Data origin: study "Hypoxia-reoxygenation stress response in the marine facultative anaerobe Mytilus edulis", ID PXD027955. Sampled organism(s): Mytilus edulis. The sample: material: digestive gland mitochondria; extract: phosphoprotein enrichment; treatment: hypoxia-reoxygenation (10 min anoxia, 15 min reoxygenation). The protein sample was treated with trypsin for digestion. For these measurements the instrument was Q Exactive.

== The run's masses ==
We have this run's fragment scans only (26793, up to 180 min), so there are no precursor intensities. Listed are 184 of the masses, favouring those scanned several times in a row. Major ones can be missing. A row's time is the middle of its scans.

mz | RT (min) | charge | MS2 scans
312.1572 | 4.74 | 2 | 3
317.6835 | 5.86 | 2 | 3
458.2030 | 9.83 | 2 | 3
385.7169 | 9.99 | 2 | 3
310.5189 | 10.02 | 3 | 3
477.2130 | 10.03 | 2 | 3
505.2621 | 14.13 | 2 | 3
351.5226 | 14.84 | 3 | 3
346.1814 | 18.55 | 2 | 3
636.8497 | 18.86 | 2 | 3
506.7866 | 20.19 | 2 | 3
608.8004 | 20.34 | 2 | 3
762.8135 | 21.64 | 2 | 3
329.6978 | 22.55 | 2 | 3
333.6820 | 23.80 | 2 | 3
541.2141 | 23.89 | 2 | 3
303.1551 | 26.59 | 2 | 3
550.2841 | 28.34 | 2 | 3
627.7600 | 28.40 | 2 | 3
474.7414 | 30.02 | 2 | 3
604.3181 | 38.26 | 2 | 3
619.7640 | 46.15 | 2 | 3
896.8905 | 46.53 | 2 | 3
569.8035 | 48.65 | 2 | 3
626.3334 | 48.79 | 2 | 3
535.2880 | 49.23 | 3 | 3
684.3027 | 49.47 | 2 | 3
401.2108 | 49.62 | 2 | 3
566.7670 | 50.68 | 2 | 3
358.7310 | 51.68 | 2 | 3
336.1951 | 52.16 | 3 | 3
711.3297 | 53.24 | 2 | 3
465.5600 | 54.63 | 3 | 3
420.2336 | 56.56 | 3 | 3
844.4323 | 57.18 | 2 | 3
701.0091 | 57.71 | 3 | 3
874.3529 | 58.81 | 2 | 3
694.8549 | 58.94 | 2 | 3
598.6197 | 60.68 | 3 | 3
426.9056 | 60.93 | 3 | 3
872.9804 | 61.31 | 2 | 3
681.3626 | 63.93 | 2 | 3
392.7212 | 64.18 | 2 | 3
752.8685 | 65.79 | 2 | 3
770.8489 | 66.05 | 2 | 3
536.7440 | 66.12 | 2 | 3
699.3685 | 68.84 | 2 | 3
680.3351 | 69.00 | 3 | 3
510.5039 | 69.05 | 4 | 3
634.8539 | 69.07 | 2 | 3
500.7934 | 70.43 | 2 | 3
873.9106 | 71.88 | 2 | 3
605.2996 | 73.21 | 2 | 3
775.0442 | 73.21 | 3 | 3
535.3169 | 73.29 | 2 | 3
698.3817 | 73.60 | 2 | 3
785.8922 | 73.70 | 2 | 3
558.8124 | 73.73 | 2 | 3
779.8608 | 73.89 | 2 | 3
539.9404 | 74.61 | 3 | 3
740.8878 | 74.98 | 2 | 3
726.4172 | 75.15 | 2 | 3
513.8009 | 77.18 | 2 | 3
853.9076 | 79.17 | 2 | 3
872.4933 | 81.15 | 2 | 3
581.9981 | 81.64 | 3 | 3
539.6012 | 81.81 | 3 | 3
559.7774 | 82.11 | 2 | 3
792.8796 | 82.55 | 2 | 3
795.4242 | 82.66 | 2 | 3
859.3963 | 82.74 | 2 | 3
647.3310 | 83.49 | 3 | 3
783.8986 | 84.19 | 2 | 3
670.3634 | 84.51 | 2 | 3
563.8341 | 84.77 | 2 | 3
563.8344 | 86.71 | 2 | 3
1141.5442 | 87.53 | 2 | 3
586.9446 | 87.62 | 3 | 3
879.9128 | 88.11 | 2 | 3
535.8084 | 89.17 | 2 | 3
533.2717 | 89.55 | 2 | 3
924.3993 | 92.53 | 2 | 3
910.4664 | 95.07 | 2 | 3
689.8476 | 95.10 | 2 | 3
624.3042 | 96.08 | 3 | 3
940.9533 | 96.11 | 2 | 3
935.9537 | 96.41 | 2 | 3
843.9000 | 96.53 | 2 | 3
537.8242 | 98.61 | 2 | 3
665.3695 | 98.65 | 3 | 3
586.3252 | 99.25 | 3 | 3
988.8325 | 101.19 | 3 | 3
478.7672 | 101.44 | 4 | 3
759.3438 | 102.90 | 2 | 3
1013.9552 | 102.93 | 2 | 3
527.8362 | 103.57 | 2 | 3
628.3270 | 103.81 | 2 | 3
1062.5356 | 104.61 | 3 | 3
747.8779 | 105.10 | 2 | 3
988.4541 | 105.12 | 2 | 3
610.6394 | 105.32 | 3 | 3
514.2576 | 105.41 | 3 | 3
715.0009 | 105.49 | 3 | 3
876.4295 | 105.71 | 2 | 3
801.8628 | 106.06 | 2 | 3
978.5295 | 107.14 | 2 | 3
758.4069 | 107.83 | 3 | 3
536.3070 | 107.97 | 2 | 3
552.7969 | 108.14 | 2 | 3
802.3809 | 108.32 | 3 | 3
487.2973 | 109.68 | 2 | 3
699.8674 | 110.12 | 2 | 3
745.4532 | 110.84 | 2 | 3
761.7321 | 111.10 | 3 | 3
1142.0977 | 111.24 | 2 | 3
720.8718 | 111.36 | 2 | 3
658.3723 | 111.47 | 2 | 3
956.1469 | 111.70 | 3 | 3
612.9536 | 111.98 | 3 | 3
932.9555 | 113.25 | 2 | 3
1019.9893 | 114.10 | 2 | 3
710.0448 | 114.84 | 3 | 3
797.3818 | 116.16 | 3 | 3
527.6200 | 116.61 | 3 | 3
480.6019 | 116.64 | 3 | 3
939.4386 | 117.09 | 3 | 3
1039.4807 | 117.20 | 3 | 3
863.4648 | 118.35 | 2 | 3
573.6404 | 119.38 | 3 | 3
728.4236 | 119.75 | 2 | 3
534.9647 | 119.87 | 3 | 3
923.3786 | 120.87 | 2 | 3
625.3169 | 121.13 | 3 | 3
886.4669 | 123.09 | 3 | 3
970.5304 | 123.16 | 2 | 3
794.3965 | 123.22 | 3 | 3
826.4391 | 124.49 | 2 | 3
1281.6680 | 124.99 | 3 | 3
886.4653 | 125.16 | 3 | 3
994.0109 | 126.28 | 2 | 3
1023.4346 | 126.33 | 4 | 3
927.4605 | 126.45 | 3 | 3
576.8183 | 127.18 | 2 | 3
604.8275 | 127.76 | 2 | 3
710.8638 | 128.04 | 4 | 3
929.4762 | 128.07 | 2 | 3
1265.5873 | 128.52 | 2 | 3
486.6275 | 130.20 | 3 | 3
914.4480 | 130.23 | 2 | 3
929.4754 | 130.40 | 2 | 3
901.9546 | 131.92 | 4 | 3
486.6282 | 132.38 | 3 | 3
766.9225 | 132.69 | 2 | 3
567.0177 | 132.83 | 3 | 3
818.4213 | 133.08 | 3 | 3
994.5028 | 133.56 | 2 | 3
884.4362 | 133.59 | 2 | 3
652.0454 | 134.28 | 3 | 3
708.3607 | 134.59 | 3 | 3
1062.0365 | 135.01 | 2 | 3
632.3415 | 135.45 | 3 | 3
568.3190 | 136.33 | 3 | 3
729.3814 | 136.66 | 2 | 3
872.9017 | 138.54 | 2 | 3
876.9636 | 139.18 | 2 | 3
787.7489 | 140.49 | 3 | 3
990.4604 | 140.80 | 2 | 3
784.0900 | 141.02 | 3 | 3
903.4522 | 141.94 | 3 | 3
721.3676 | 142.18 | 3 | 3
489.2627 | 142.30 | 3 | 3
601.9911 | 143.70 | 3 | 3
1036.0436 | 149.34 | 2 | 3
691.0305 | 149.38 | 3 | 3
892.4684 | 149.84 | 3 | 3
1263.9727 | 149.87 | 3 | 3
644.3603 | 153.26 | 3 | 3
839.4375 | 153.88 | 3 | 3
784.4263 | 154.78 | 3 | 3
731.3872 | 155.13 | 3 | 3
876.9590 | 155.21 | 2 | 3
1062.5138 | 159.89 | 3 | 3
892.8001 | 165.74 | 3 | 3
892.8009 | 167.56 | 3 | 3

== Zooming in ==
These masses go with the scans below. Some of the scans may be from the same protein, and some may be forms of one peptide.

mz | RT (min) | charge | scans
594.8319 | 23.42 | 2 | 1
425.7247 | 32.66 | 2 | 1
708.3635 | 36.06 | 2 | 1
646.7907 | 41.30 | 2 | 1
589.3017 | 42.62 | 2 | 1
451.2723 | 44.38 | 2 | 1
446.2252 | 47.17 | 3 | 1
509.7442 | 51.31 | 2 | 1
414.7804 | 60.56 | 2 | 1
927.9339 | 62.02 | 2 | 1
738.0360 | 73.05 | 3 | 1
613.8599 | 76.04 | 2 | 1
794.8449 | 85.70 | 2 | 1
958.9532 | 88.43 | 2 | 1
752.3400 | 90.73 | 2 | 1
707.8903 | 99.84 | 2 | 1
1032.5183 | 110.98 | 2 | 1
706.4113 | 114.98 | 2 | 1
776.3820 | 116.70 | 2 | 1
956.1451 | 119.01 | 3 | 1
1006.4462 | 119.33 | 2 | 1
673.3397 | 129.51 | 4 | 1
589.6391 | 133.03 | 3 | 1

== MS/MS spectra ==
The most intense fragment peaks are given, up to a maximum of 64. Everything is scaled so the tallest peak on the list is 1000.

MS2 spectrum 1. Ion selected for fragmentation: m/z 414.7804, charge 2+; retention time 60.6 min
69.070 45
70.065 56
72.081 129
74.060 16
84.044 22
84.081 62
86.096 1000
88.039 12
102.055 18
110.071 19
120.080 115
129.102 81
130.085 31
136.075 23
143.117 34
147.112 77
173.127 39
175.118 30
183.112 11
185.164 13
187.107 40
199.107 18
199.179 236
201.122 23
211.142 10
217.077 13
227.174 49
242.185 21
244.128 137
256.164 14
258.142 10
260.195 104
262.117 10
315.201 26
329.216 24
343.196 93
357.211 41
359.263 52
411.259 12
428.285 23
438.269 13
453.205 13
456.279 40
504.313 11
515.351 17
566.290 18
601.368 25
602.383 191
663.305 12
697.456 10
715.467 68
Top hit: ILSGVVLK
Reliability: 0.99
Source protein: Small ribosomal subunit protein uS17 (MEDL_13170, A0A8S3QVD1)
Assignments: 72.081 [immonium V] | 84.081 [immonium K-NH3] | 86.096 [immonium L/I] | 129.102 [y1-H2O] | 130.085 [y1-NH3] | 147.112 [y1] | 173.127 [int LS-CO] | 183.112 [int LS-H2O] | 199.179 [a2] | 201.122 [int LS] | 227.174 [b2] | 242.185 [y2-H2O] | 244.128 [int SGV] | 256.164 [int GVV] | 258.142 [int LSG] | 260.195 [y2] | 343.196 [int SGVV] | 357.211 [int LSGV] | 359.263 [y3] | 515.351 [y5] | 602.383 [y6] | 697.456 [y7-H2O] | 715.467 [y7]

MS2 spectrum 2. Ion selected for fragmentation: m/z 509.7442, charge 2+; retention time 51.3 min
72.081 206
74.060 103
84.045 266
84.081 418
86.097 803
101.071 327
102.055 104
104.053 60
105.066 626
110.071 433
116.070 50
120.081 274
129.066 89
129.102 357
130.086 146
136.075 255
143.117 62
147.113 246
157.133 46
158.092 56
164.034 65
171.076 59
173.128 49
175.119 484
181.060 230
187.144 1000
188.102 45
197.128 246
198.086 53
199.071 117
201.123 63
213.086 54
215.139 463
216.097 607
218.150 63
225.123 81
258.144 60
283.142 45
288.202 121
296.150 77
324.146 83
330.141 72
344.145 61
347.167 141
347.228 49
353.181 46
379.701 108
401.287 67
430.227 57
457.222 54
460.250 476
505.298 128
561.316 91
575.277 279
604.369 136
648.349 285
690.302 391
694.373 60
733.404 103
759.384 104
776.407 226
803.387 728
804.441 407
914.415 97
Top hit: SQLDDIGDR
Reliability: 0.99
Source protein: MAGUK p55 subfamily member 6,MAGUK p55 subfamily member 2 (MEDL_13447, A0A8S3QQ05)
Assignments: 84.045 [immonium Q-NH3] | 86.097 [immonium L/I] | 101.071 [immonium Q] | 158.092 [y1-NH3] | 175.119 [y1] | 188.102 [a2] | 198.086 [b2-H2O] | 199.071 [b2-NH3] | 216.097 [b2] | 330.141 [y3-NH3] | 344.145 [int LDD] | 347.167 [y3] | 457.222 [y8-H2O^2+] | 460.250 [y4] | 575.277 [y5] | 690.302 [y6] | 803.387 [y7] | 914.415 [y8-NH3]

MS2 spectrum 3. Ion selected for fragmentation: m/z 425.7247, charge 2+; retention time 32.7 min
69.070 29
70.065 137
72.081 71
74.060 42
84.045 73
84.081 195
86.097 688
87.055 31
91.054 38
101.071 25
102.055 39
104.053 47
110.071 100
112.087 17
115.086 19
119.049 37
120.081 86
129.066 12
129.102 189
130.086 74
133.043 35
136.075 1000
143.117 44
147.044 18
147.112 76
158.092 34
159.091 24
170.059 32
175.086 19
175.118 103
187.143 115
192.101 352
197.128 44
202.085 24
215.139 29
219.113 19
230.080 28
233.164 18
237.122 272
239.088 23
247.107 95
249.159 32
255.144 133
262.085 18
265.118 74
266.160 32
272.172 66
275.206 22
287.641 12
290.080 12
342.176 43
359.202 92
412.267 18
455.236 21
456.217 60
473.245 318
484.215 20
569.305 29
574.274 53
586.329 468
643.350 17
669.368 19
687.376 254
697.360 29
Top hit: YTLNSPR
Reliability: 0.99
Source protein: phytanoyl-CoA dioxygenase (MEDL_18002, A0A8S3R9S9)
Assignments: 70.065 [immonium P] | 74.060 [immonium T] | 86.097 [immonium L/I] | 87.055 [immonium N] | 112.087 [immonium R-NH3] | 136.075 [immonium Y] | 158.092 [y1-NH3] | 175.118 [y1] | 187.143 [int TL-CO] | 197.128 [int TL-H2O] | 215.139 [int TL] | 247.107 [b2-H2O] | 255.144 [y2-NH3] | 265.118 [b2] | 272.172 [y2] | 342.176 [y3-NH3] | 359.202 [y3] | 455.236 [y4-H2O] | 456.217 [y4-NH3] | 473.245 [y4] | 569.305 [y5-NH3] | 586.329 [y5] | 669.368 [y6-H2O] | 687.376 [y6]

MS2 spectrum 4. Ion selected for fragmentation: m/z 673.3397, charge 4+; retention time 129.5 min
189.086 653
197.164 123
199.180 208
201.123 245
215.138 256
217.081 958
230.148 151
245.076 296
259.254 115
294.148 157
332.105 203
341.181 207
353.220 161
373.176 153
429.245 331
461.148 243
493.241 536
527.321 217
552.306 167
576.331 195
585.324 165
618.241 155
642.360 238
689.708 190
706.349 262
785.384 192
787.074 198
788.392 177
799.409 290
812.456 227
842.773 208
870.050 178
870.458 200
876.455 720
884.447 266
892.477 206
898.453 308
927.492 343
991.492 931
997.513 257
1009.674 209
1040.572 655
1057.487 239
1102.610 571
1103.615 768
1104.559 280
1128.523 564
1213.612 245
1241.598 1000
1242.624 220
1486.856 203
Top hit: unidentified

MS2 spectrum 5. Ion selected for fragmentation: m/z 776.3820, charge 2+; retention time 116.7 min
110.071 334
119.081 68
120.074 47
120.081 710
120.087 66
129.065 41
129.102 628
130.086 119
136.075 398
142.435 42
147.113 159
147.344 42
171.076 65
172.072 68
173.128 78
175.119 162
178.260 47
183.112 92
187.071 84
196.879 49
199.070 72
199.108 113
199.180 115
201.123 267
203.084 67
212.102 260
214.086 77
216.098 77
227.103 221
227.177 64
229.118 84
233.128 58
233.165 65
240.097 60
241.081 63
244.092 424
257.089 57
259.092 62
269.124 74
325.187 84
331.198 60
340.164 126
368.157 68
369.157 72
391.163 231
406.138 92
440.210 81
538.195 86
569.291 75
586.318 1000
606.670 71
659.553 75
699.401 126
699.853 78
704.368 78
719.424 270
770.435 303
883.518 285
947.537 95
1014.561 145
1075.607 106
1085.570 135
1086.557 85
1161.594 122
Top hit: NEFM(ox)MIALPNLDK
Reliability: 0.99
Source protein: KMO (MEDL_57438, A0A8S3UJH0)
Assignments: 120.081 [immonium F] | 129.102 [y1-H2O] | 130.086 [y1-NH3] | 147.113 [y1] | 201.123 [int LD-CO] | 212.102 [int PN] | 216.098 [a2] | 229.118 [int LD] | 244.092 [b2] | 325.187 [int LPN] | 391.163 [b3] | 440.210 [int PNLD] | 538.195 [b4] | 569.291 [y5-NH3] | 586.318 [y5] | 699.401 [y6] | 770.435 [y7] | 883.518 [y8] | 1014.561 [y9] | 1161.594 [y10]

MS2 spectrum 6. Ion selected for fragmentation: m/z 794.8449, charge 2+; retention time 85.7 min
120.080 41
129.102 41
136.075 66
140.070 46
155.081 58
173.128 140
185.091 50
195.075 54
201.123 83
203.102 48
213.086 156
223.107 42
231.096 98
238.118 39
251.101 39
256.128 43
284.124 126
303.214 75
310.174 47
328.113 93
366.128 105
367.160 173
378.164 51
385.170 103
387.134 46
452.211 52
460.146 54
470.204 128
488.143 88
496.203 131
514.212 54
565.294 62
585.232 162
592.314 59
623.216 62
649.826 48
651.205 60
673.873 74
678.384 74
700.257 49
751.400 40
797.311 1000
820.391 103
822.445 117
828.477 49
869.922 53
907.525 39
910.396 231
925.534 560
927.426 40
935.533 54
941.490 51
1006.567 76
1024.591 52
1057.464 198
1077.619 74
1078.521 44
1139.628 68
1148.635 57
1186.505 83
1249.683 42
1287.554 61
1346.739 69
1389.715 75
Top hit: ETATEFLPDDC(cam)YK
Reliability: 0.99
Source protein: Uncharacterized protein (MEDL_33279, A0A8S3SGV8)
Assignments: 120.080 [immonium F] | 129.102 [y1-H2O] | 136.075 [immonium Y] | 203.102 [a2] | 213.086 [b2-H2O] | 231.096 [b2] | 284.124 [b3-H2O] | 310.174 [y2] | 328.113 [int PDD] | 378.164 [int TEF] | 385.170 [b4-H2O] | 470.204 [y3] | 488.143 [int PDDC(cam)] | 514.212 [b5-H2O] | 585.232 [y4] | 651.205 [int PDDC(cam)Y] | 700.257 [y5] | 797.311 [y6] | 910.396 [y7] | 1057.464 [y8] | 1186.505 [y9] | 1287.554 [y10]
Probably co-isolated: TVSYDVPPQEILTK, charge 2, m/z 795.42; its peaks: 201.123 [b2] | 828.477 [y7] | 925.534 [y8] | 1139.628 [y10] | 1389.715 [y12]

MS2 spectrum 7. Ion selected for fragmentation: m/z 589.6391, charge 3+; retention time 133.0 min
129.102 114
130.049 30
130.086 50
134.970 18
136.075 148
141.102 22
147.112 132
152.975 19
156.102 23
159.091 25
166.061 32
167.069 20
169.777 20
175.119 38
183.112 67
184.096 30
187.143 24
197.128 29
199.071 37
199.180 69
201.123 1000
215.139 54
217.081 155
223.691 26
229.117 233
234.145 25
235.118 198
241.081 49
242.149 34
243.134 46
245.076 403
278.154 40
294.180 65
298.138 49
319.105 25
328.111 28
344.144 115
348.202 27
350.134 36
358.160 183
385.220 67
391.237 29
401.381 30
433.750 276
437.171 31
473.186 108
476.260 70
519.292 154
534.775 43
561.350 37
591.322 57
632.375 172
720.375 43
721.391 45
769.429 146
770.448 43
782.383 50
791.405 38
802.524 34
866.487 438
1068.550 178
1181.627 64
Top hit: DLDEILSDPHIGALMK
Reliability: 0.99
Source protein: MAGUK p55 subfamily member 6,MAGUK p55 subfamily member 2 (MEDL_13447, A0A8S3QQ05)
Assignments: 129.102 [y1-H2O] | 130.086 [y1-NH3] | 147.112 [y1] | 201.123 [a2] | 215.139 [int EI-CO] | 217.081 [int DE-CO] | 229.117 [b2] | 235.118 [int PH] | 242.149 [int IGA] | 243.134 [int EI] | 245.076 [int DE] | 278.154 [y2] | 344.144 [b3] | 348.202 [int PHI] | 358.160 [int LDE] | 385.220 [y7^2+] | 391.237 [y3] | 433.750 [y8^2+] | 473.186 [b4] | 476.260 [int PHIGA] | 519.292 [y5] | 534.775 [y10^2+] | 591.322 [y11^2+] | 632.375 [y6] | 769.429 [y7] | 866.487 [y8] | 1068.550 [y10] | 1181.627 [y11]

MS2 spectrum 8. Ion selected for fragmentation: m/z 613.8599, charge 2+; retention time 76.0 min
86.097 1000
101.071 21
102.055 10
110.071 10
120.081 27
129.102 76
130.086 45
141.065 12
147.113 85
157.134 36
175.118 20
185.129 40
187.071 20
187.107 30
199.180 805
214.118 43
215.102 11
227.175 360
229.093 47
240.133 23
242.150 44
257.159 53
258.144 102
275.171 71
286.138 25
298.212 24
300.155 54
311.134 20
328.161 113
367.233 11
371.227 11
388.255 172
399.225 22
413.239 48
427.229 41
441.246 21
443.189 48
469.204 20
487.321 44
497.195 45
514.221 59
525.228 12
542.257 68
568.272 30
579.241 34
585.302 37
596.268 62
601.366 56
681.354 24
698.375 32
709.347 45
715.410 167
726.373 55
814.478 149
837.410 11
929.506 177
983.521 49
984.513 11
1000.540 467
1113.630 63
Top hit: LLADVNNVIQK
Reliability: 0.99
Source protein: MAGUK p55 subfamily member 6,MAGUK p55 subfamily member 2 (MEDL_13447, A0A8S3QQ05)
Assignments: 86.097 [immonium L/I] | 101.071 [immonium Q] | 129.102 [y1-H2O] | 130.086 [y1-NH3] | 147.113 [y1] | 157.134 [int LA-CO] | 185.129 [int LA] | 187.071 [int AD] | 187.107 [int DV-CO] | 199.180 [a2] | 214.118 [int VN] | 215.102 [int DV] | 227.175 [b2] | 229.093 [int NN] | 242.150 [int IQ] | 257.159 [y2-H2O] | 258.144 [y2-NH3] | 275.171 [y2] | 286.138 [int ADV] | 298.212 [b3] | 300.155 [int LAD] | 328.161 [int VNN] | 371.227 [y3-NH3] | 388.255 [y3] | 399.225 [y7-NH3^2+] | 413.239 [b4] | 427.229 [int VNNV] | 441.246 [int NNVI] | 443.189 [int DVNN] | 487.321 [y4] | 601.366 [y5] | 715.410 [y6] | 814.478 [y7] | 929.506 [y8] | 983.521 [y9-NH3] | 1000.540 [y9] | 1113.630 [y10]

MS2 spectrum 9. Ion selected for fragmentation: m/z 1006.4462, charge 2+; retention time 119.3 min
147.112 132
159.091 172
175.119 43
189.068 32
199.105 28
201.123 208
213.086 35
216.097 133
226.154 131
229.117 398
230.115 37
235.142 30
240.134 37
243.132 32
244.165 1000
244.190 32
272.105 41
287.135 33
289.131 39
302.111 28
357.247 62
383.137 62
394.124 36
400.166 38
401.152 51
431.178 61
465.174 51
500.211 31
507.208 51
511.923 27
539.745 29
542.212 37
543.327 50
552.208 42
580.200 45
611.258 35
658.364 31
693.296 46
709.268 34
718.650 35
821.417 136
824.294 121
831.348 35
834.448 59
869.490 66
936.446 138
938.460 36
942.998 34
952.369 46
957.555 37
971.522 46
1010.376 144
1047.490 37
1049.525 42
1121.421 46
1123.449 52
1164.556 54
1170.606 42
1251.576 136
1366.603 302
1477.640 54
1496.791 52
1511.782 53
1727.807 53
Top hit: no peptide assigned

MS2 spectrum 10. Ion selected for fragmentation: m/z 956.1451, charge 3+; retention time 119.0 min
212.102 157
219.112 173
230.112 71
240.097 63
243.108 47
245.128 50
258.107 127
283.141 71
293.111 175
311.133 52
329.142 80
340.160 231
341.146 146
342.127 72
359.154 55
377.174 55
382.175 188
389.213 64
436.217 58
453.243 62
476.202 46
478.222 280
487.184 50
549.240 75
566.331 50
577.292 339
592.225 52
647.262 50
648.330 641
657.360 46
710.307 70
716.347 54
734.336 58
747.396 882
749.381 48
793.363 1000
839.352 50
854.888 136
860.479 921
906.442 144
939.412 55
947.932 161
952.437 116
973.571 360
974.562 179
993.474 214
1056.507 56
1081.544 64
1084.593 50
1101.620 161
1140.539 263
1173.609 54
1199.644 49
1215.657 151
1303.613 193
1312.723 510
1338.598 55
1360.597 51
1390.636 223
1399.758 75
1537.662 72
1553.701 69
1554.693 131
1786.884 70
Top hit: unidentified

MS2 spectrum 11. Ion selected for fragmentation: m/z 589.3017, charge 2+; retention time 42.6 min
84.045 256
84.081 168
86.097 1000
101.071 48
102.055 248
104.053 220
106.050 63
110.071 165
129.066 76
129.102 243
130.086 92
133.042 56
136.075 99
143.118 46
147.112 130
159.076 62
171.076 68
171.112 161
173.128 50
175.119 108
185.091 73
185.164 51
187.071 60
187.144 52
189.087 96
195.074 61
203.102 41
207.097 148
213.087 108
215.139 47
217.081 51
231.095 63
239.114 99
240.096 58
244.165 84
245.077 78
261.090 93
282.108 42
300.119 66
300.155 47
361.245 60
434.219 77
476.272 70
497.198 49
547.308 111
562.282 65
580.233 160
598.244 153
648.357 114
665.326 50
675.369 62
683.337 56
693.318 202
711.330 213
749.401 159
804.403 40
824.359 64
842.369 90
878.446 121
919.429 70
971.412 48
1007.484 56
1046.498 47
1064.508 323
Top hit: IGEETTADTIK
Reliability: 0.99
Source protein: Uncharacterized protein (MEDL_33279, A0A8S3SGV8)
Assignments: 84.045 [immonium E-H2O] | 84.081 [immonium K-NH3] | 86.097 [immonium L/I] | 102.055 [immonium E] | 129.102 [y1-H2O] | 130.086 [y1-NH3] | 143.118 [a2] | 147.112 [y1] | 171.112 [b2] | 300.155 [b3] | 361.245 [y3] | 476.272 [y4] | 547.308 [y5] | 648.357 [y6] | 749.401 [y7] | 878.446 [y8] | 1007.484 [y9] | 1046.498 [y10-H2O] | 1064.508 [y10]

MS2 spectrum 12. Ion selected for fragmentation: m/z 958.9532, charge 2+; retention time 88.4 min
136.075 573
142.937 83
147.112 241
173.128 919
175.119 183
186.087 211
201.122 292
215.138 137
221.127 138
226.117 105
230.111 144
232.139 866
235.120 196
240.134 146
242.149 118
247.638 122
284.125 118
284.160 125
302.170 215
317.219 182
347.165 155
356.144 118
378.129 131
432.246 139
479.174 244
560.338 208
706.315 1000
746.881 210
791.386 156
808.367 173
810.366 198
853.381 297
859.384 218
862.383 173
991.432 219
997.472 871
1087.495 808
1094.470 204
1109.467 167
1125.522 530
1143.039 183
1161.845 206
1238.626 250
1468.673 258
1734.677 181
Top hit: SITFDDLQC(cam)YNKDGIK
Reliability: 0.99
Source protein: a variant or close relative of Band 7 domain-containing protein (MEDL_3242, A0A8S3PZF0)
Assignments: 136.075 [immonium Y] | 147.112 [y1] | 173.128 [a2] | 201.122 [b2] | 215.138 [int IT] | 242.149 [int LQ] | 284.160 [b3-H2O] | 302.170 [b3] | 317.219 [y3] | 378.129 [int FDD] | 432.246 [y4] | 479.174 [int TFDD] | 560.338 [y5] | 808.367 [y13^2+] | 997.472 [y8] | 1125.522 [y9] | 1238.626 [y10] | 1468.673 [y12]

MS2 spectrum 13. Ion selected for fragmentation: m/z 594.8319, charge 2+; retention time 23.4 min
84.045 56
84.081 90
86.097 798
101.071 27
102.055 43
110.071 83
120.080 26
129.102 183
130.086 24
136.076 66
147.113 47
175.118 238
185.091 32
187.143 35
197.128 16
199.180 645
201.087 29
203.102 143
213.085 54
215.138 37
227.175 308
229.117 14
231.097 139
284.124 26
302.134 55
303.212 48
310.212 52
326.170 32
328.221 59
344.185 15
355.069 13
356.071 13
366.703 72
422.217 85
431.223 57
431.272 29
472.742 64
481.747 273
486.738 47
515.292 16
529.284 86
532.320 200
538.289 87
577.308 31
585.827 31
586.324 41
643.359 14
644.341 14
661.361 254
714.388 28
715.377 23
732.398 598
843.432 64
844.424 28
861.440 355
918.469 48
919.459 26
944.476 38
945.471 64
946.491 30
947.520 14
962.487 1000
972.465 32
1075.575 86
Top hit: LLTEAETQKR
Reliability: 0.99
Source protein: Band 7 domain-containing protein (MEDL_3242, A0A8S3PZF0)
Assignments: 84.045 [immonium E-H2O] | 84.081 [immonium K-NH3] | 86.097 [immonium L/I] | 101.071 [immonium Q] | 102.055 [immonium E] | 175.118 [y1] | 187.143 [int LT-CO] | 197.128 [int LT-H2O] | 199.180 [a2] | 201.087 [int EA] | 203.102 [int TE-CO] | 213.085 [int TE-H2O] | 215.138 [int LT] | 227.175 [b2] | 231.097 [int TE] | 284.124 [int TEA-H2O] | 302.134 [int TEA] | 303.212 [y2] | 310.212 [b3-H2O] | 328.221 [b3] | 366.703 [y6^2+] | 422.217 [y7-H2O^2+] | 431.223 [y7^2+] | 431.272 [y3] | 472.742 [y8-H2O^2+] | 481.747 [y8^2+] | 515.292 [y4-NH3] | 529.284 [y9-H2O^2+] | 532.320 [y4] | 538.289 [y9^2+] | 585.827 [precursor-H2O^2+] | 586.324 [precursor-NH3^2+] | 661.361 [y5] | 714.388 [y6-H2O] | 715.377 [y6-NH3] | 732.398 [y6] | 843.432 [y7-H2O] | 861.440 [y7] | 944.476 [y8-H2O] | 962.487 [y8] | 1075.575 [y9]

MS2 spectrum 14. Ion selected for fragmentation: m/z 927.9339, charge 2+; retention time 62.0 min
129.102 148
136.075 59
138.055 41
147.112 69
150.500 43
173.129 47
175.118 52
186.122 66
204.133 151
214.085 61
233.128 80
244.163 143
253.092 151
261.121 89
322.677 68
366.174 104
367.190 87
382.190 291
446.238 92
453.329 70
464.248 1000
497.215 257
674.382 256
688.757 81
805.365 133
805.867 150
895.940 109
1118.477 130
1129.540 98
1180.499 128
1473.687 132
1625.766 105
Top hit: MIHDLDGTC(cam)HPIPYGK as its M+1 isotope
Reliability: 0.99
Source protein: KMO (MEDL_57438, A0A8S3UJH0)
Assignments: 129.102 [y1-H2O] | 136.075 [immonium Y] | 147.112 [y1] | 186.122 [y2-H2O] | 204.133 [y2] | 233.128 [int PY-CO] | 253.092 [int HD] | 261.121 [int PY] | 366.174 [int IHD] | 367.190 [y3] | 382.190 [b3] | 446.238 [y4-H2O] | 464.248 [y4] | 497.215 [b4] | 674.382 [y6] | 805.365 [y14^2+] | 805.867 [y14^2+ isotope] | 1129.540 [y10]

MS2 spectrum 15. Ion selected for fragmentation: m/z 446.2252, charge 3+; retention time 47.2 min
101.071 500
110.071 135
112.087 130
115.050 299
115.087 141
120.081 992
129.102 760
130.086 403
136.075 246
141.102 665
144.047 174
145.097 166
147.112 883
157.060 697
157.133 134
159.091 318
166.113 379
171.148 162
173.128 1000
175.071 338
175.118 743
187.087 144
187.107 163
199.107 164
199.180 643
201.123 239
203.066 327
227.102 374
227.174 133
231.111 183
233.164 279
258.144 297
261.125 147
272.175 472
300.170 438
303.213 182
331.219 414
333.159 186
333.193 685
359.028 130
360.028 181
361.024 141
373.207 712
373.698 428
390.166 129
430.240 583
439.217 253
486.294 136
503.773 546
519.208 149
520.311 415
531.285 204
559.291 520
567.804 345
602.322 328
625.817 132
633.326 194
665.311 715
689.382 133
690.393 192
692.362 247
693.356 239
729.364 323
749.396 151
Top hit: SDQFINSVDRR
Reliability: 0.99
Source protein: KMO (MEDL_57438, A0A8S3UJH0)
Assignments: 101.071 [immonium Q] | 112.087 [immonium R-NH3] | 120.081 [immonium F] | 166.113 [y2^2+] | 175.071 [a2] | 175.118 [y1] | 203.066 [b2] | 331.219 [y2] | 373.698 [y6^2+] | 430.240 [y7^2+] | 503.773 [y8^2+] | 559.291 [y9-NH3^2+] | 567.804 [y9^2+] | 729.364 [y6-NH3]

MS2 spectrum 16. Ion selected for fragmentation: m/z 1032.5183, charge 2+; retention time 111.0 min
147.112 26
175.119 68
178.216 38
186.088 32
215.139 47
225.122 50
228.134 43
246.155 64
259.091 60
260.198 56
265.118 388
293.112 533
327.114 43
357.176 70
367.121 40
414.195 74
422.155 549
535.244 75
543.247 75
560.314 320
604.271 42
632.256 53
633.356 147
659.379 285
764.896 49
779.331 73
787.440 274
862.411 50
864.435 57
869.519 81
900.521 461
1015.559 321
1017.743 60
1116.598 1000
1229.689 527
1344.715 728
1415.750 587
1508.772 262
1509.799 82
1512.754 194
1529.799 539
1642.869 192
Top hit: YEELNADITDLQVSNIAR
Reliability: 0.99
Source protein: Band 7 domain-containing protein (MEDL_3242, A0A8S3PZF0)
Assignments: 175.119 [y1] | 186.088 [int NA] | 215.139 [int IT] | 228.134 [int LN] | 246.155 [y2] | 259.091 [int EE] | 265.118 [a2] | 293.112 [b2] | 357.176 [int ELN] | 414.195 [int LNAD] | 422.155 [b3] | 535.244 [b4] | 560.314 [y5] | 632.256 [b5-NH3] | 659.379 [y6] | 787.440 [y7] | 900.521 [y8] | 1015.559 [y9] | 1116.598 [y10] | 1229.689 [y11] | 1344.715 [y12] | 1415.750 [y13] | 1512.754 [y14-NH3] | 1529.799 [y14] | 1642.869 [y15]

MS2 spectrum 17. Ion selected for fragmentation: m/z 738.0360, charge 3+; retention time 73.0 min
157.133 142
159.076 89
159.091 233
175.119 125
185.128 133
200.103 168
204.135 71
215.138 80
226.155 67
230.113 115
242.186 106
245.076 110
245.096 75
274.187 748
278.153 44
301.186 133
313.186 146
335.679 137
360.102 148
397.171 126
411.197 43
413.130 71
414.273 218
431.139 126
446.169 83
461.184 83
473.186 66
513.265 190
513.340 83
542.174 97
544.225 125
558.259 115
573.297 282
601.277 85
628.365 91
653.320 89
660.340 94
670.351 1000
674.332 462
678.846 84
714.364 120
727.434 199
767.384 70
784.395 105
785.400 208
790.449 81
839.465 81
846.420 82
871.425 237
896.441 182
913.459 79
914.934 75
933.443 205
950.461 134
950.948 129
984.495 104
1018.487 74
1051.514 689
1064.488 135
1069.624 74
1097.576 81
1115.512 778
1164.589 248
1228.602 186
Top hit: IAQADDELKLPM(ox)SNPPSDVR
Reliability: 0.99
Source protein: MAGUK p55 subfamily member 6,MAGUK p55 subfamily member 2 (MEDL_13447, A0A8S3QQ05)
Assignments: 157.133 [a2] | 175.119 [y1] | 185.128 [b2] | 200.103 [int AQ] | 230.113 [y4-NH3^2+] | 242.186 [int LK] | 245.076 [int DE] | 245.096 [int PM(ox)] | 274.187 [y2] | 313.186 [b3] | 335.679 [y6^2+] | 360.102 [int DDE] | 397.171 [int PPSD] | 431.139 [int ADDE] | 446.169 [int PM(ox)SN] | 473.186 [int DDEL] | 558.259 [y10^2+] | 573.297 [y5] | 653.320 [y6-NH3] | 670.351 [y6] | 678.846 [y12^2+] | 784.395 [y7] | 871.425 [y8] | 914.934 [y16^2+] | 950.461 [y17^2+] | 984.495 [b9] | 1051.514 [y10-CH4SO] | 1097.576 [b10] | 1115.512 [y10] | 1228.602 [y11]

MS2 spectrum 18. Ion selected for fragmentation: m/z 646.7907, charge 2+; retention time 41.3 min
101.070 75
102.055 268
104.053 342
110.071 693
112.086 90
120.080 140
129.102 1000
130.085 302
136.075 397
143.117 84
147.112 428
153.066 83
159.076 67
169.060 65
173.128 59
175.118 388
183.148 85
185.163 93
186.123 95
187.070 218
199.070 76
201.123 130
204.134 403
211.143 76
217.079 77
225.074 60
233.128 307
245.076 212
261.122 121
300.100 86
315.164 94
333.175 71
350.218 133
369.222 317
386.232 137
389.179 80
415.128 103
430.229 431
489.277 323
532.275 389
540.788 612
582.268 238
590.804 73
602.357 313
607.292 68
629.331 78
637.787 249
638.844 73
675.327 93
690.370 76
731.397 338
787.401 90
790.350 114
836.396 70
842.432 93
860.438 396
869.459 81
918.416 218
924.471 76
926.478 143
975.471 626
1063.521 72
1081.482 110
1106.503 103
Top hit: EGMDEEIREGK
Reliability: 0.99
Source protein: MAGUK p55 subfamily member 6,MAGUK p55 subfamily member 2 (MEDL_13447, A0A8S3QQ05)
Assignments: 102.055 [a1] | 104.053 [immonium M] | 112.086 [immonium R-NH3] | 129.102 [y1-H2O] | 130.085 [y1-NH3] | 147.112 [y1] | 159.076 [a2] | 169.060 [b2-H2O] | 186.123 [y2-H2O] | 187.070 [b2] | 204.134 [y2] | 300.100 [b3-H2O] | 315.164 [y3-H2O] | 333.175 [y3] | 415.128 [b4-H2O] | 489.277 [y4] | 582.268 [y10^2+] | 602.357 [y5] | 637.787 [precursor-H2O^2+] | 731.397 [y6] | 842.432 [y7-H2O] | 860.438 [y7] | 975.471 [y8] | 1106.503 [y9]

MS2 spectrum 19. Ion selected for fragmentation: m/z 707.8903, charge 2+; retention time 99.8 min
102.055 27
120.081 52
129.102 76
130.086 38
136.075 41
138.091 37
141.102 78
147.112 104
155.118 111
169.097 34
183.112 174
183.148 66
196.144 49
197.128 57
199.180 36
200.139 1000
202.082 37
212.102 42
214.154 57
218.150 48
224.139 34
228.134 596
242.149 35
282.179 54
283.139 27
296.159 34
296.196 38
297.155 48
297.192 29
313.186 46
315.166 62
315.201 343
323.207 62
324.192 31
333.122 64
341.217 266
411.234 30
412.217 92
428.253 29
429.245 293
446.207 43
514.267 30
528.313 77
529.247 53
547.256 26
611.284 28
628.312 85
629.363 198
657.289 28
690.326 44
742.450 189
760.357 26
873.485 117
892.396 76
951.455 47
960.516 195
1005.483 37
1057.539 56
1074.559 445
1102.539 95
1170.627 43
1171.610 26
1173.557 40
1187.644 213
Top hit: NLINSMLTVNPAK
Reliability: 0.99
Source protein: calcium/calmodulin-dependent protein kinase (MEDL_34569, A0A8S3SJZ9)
Assignments: 129.102 [y1-H2O] | 130.086 [y1-NH3] | 141.102 [int PA-CO] | 147.112 [y1] | 169.097 [int PA] | 200.139 [a2] | 202.082 [int NS] | 212.102 [int NP] | 218.150 [y2] | 228.134 [b2] | 283.139 [int NPA] | 297.155 [int INS-H2O] | 297.192 [y3-H2O] | 315.166 [int INS] | 315.201 [y3] | 323.207 [b3-H2O] | 324.192 [b3-NH3] | 333.122 [int NSM] | 341.217 [b3] | 411.234 [y4-H2O] | 412.217 [y4-NH3] | 428.253 [int LINS] | 429.245 [y4] | 446.207 [int INSM] | 528.313 [y5] | 629.363 [y6] | 742.450 [y7] | 873.485 [y8] | 960.516 [y9] | 1057.539 [y10-NH3] | 1074.559 [y10] | 1170.627 [y11-NH3] | 1187.644 [y11]

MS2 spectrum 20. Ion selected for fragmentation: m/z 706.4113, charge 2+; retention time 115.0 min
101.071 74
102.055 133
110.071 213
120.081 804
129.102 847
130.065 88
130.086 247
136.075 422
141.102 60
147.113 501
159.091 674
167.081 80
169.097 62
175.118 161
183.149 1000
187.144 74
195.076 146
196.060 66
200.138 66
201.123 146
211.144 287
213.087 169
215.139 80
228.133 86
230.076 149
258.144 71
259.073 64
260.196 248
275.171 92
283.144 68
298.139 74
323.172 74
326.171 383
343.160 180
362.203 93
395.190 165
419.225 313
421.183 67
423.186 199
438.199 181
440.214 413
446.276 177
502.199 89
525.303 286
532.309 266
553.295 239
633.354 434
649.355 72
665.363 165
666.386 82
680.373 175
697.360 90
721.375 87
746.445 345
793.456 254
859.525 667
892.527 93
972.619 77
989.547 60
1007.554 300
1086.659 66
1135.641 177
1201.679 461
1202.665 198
Top hit: PIDNILLTLGSQK
Reliability: 0.99
Source protein: Uncharacterized protein (MEDL_33279, A0A8S3SGV8)
Assignments: 101.071 [immonium Q] | 129.102 [y1-H2O] | 130.086 [y1-NH3] | 147.113 [y1] | 183.149 [a2] | 187.144 [int LT-CO] | 200.138 [int NI-CO] | 211.144 [b2] | 215.139 [int LT] | 228.133 [int NI] | 230.076 [int DN] | 258.144 [y2-NH3] | 275.171 [y2] | 326.171 [b3] | 343.160 [int IDN] | 362.203 [y3] | 419.225 [y4] | 423.186 [b4-NH3] | 440.214 [b4] | 525.303 [a5] | 532.309 [y5] | 553.295 [b5] | 633.354 [y6] | 649.355 [b6-NH3] | 666.386 [b6] | 746.445 [y7] | 859.525 [y8] | 972.619 [y9] | 1086.659 [y10] | 1201.679 [y11]

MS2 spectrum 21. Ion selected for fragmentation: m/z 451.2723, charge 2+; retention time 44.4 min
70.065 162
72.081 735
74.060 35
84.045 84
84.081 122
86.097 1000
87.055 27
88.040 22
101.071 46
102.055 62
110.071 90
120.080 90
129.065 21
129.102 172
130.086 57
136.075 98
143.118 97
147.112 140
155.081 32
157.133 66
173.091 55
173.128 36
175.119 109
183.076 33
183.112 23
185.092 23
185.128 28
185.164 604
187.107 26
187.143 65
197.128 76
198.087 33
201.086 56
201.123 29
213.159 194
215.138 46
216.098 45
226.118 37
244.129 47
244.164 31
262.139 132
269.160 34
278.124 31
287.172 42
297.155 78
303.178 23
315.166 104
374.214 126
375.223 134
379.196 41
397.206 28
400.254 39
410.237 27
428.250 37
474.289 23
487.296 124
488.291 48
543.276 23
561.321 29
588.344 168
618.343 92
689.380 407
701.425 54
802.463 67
Top hit: VLAGSVIDK
Reliability: 0.99
Source protein: MAGUK p55 subfamily member 6,MAGUK p55 subfamily member 2 (MEDL_13447, A0A8S3QQ05)
Assignments: 72.081 [immonium V] | 84.081 [immonium K-NH3] | 86.097 [immonium L/I] | 88.040 [immonium D] | 101.071 [int AG-CO] | 129.065 [int AG] | 129.102 [y1-H2O] | 130.086 [y1-NH3] | 147.112 [y1] | 157.133 [int LA-CO] | 185.128 [int LA] | 185.164 [a2] | 187.107 [int SV] | 198.087 [int AGS-H2O] | 213.159 [b2] | 216.098 [int AGS] | 244.129 [y2-H2O] | 262.139 [y2] | 315.166 [int AGSV] | 375.223 [y3] | 400.254 [a5] | 410.237 [b5-H2O] | 428.250 [b5] | 474.289 [y4] | 561.321 [y5] | 618.343 [y6] | 689.380 [y7] | 802.463 [y8]

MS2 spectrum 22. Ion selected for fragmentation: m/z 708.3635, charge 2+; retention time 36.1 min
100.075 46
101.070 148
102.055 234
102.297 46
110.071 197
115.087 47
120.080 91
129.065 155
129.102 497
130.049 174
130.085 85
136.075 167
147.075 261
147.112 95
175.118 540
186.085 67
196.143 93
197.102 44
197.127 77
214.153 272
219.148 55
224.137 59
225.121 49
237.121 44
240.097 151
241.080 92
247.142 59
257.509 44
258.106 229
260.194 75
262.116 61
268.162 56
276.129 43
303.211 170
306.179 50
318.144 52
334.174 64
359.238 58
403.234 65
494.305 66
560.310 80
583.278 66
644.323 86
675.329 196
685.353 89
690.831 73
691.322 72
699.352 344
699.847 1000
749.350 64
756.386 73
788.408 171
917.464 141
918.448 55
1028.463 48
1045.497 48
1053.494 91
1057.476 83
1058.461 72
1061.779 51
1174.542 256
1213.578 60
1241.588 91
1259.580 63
Top hit: QIEQELDQEKR
Reliability: 0.99
Source protein: IFT74 (MEDL_34832, A0A8S3SSF3)
Assignments: 101.070 [a1] | 102.055 [immonium E] | 175.118 [y1] | 214.153 [a2] | 224.137 [b2-H2O] | 225.121 [b2-NH3] | 303.211 [y2] | 560.310 [y4] | 644.323 [y10^2+] | 675.329 [y5] | 699.352 [precursor-H2O^2+] | 699.847 [precursor-NH3^2+] | 788.408 [y6] | 917.464 [y7] | 1174.542 [y9] | 1241.588 [b10]

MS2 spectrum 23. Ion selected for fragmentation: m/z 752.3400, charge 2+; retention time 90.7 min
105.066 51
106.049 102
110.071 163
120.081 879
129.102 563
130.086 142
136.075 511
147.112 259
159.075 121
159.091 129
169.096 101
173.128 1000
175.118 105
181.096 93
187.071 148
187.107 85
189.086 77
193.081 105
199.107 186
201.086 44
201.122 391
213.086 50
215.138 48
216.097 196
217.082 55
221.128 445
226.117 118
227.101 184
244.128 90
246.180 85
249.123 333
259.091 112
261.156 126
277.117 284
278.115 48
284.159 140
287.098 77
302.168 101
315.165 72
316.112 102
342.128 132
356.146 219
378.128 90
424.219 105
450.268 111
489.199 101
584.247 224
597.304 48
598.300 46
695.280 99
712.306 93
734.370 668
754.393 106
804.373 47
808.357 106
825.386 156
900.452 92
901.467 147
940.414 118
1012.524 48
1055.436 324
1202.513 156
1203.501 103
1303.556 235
Compared with scan 12, this peptide measures about 413.23 Da lighter. Recurring here: that scan's b2, b3 and y1. Shifted by that mass: scan 12's y8 to 584.247 (y4 here), y9 to 712.306 (y5 here), y10 to 825.386 (y6 here), y12 to 1055.436 (y8 here).
Top hit: SITFDDLQC(cam)YNK
Reliability: 0.99
Source protein: a variant or close relative of Band 7 domain-containing protein (MEDL_3242, A0A8S3PZF0)
Assignments: 120.081 [immonium F] | 129.102 [y1-H2O] | 130.086 [y1-NH3] | 136.075 [immonium Y] | 147.112 [y1] | 173.128 [a2] | 201.122 [b2] | 215.138 [int IT] | 221.128 [int TF-CO] | 244.128 [y2-NH3] | 249.123 [int TF] | 261.156 [y2] | 278.115 [int YN] | 284.159 [b3-H2O] | 302.168 [b3] | 378.128 [int FDD] | 424.219 [y3] | 584.247 [y4] | 695.280 [y5-NH3] | 712.306 [y5] | 808.357 [y6-NH3] | 825.386 [y6] | 940.414 [y7] | 1055.436 [y8] | 1202.513 [y9] | 1303.556 [y10]

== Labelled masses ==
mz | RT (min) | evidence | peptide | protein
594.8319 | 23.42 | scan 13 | LLTEAETQKR | Band 7 domain-containing protein (A0A8S3PZF0)
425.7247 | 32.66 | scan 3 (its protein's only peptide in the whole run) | YTLNSPR | phytanoyl-CoA dioxygenase (A0A8S3R9S9) (rests on one peptide)
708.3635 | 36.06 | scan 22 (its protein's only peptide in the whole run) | QIEQELDQEKR | IFT74 (A0A8S3SSF3) (rests on one peptide)
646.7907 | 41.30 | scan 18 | EGMDEEIREGK | MAGUK p55 subfamily member 6,MAGUK p55 subfamily member 2 (A0A8S3QQ05)
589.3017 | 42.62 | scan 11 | IGEETTADTIK | Uncharacterized protein (A0A8S3SGV8)
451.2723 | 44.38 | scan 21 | VLAGSVIDK | MAGUK p55 subfamily member 6,MAGUK p55 subfamily member 2 (A0A8S3QQ05)
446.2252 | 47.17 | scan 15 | SDQFINSVDRR | KMO (A0A8S3UJH0)
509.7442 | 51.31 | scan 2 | SQLDDIGDR | MAGUK p55 subfamily member 6,MAGUK p55 subfamily member 2 (A0A8S3QQ05)
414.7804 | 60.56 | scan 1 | ILSGVVLK | Small ribosomal subunit protein uS17 (A0A8S3QVD1)
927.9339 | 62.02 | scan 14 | MIHDLDGTC(cam)HPIPYGK as its M+1 isotope | KMO (A0A8S3UJH0)
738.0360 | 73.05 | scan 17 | IAQADDELKLPM(ox)SNPPSDVR | MAGUK p55 subfamily member 6,MAGUK p55 subfamily member 2 (A0A8S3QQ05)
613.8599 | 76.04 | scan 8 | LLADVNNVIQK | MAGUK p55 subfamily member 6,MAGUK p55 subfamily member 2 (A0A8S3QQ05)
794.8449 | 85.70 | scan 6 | ETATEFLPDDC(cam)YK | Uncharacterized protein (A0A8S3SGV8)
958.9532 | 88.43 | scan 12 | SITFDDLQC(cam)YNKDGIK | a variant or close relative of Band 7 domain-containing protein (A0A8S3PZF0)
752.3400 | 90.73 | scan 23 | SITFDDLQC(cam)YNK | a variant or close relative of Band 7 domain-containing protein (A0A8S3PZF0)
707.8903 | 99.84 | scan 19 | NLINSMLTVNPAK | calcium/calmodulin-dependent protein kinase (A0A8S3SJZ9)
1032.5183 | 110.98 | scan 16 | YEELNADITDLQVSNIAR | Band 7 domain-containing protein (A0A8S3PZF0)
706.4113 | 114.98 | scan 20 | PIDNILLTLGSQK | Uncharacterized protein (A0A8S3SGV8)
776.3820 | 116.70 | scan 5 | NEFM(ox)MIALPNLDK | KMO (A0A8S3UJH0)
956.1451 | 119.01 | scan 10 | unknown | -
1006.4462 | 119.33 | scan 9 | unknown | -
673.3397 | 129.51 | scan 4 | unknown | -
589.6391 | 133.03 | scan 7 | DLDEILSDPHIGALMK | MAGUK p55 subfamily member 6,MAGUK p55 subfamily member 2 (A0A8S3QQ05)

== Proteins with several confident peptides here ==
- Scans 2, 7, 8, 17, 18 and 21: 6 peptides of MAGUK p55 subfamily member 6,MAGUK p55 subfamily member 2 (MEDL_13447, A0A8S3QQ05). These scans cover residues 21-29, 52-71, 75-85, 94-109, 174-182 and 412-422 of its 569 residues.
- Scans 5, 14 and 15: 3 peptides of KMO (MEDL_57438, A0A8S3UJH0). These scans cover residues 85-111 and 207-219 of its 385 residues.
- Scans 6, 11 and 20: 3 peptides of Uncharacterized protein (MEDL_33279, A0A8S3SGV8). These scans cover residues 42-54, 90-100 and 112-124 of its 169 residues.
- Scans 12, 13, 16 and 23: 4 peptides of Band 7 domain-containing protein (MEDL_3242, A0A8S3PZF0) or of its close relatives.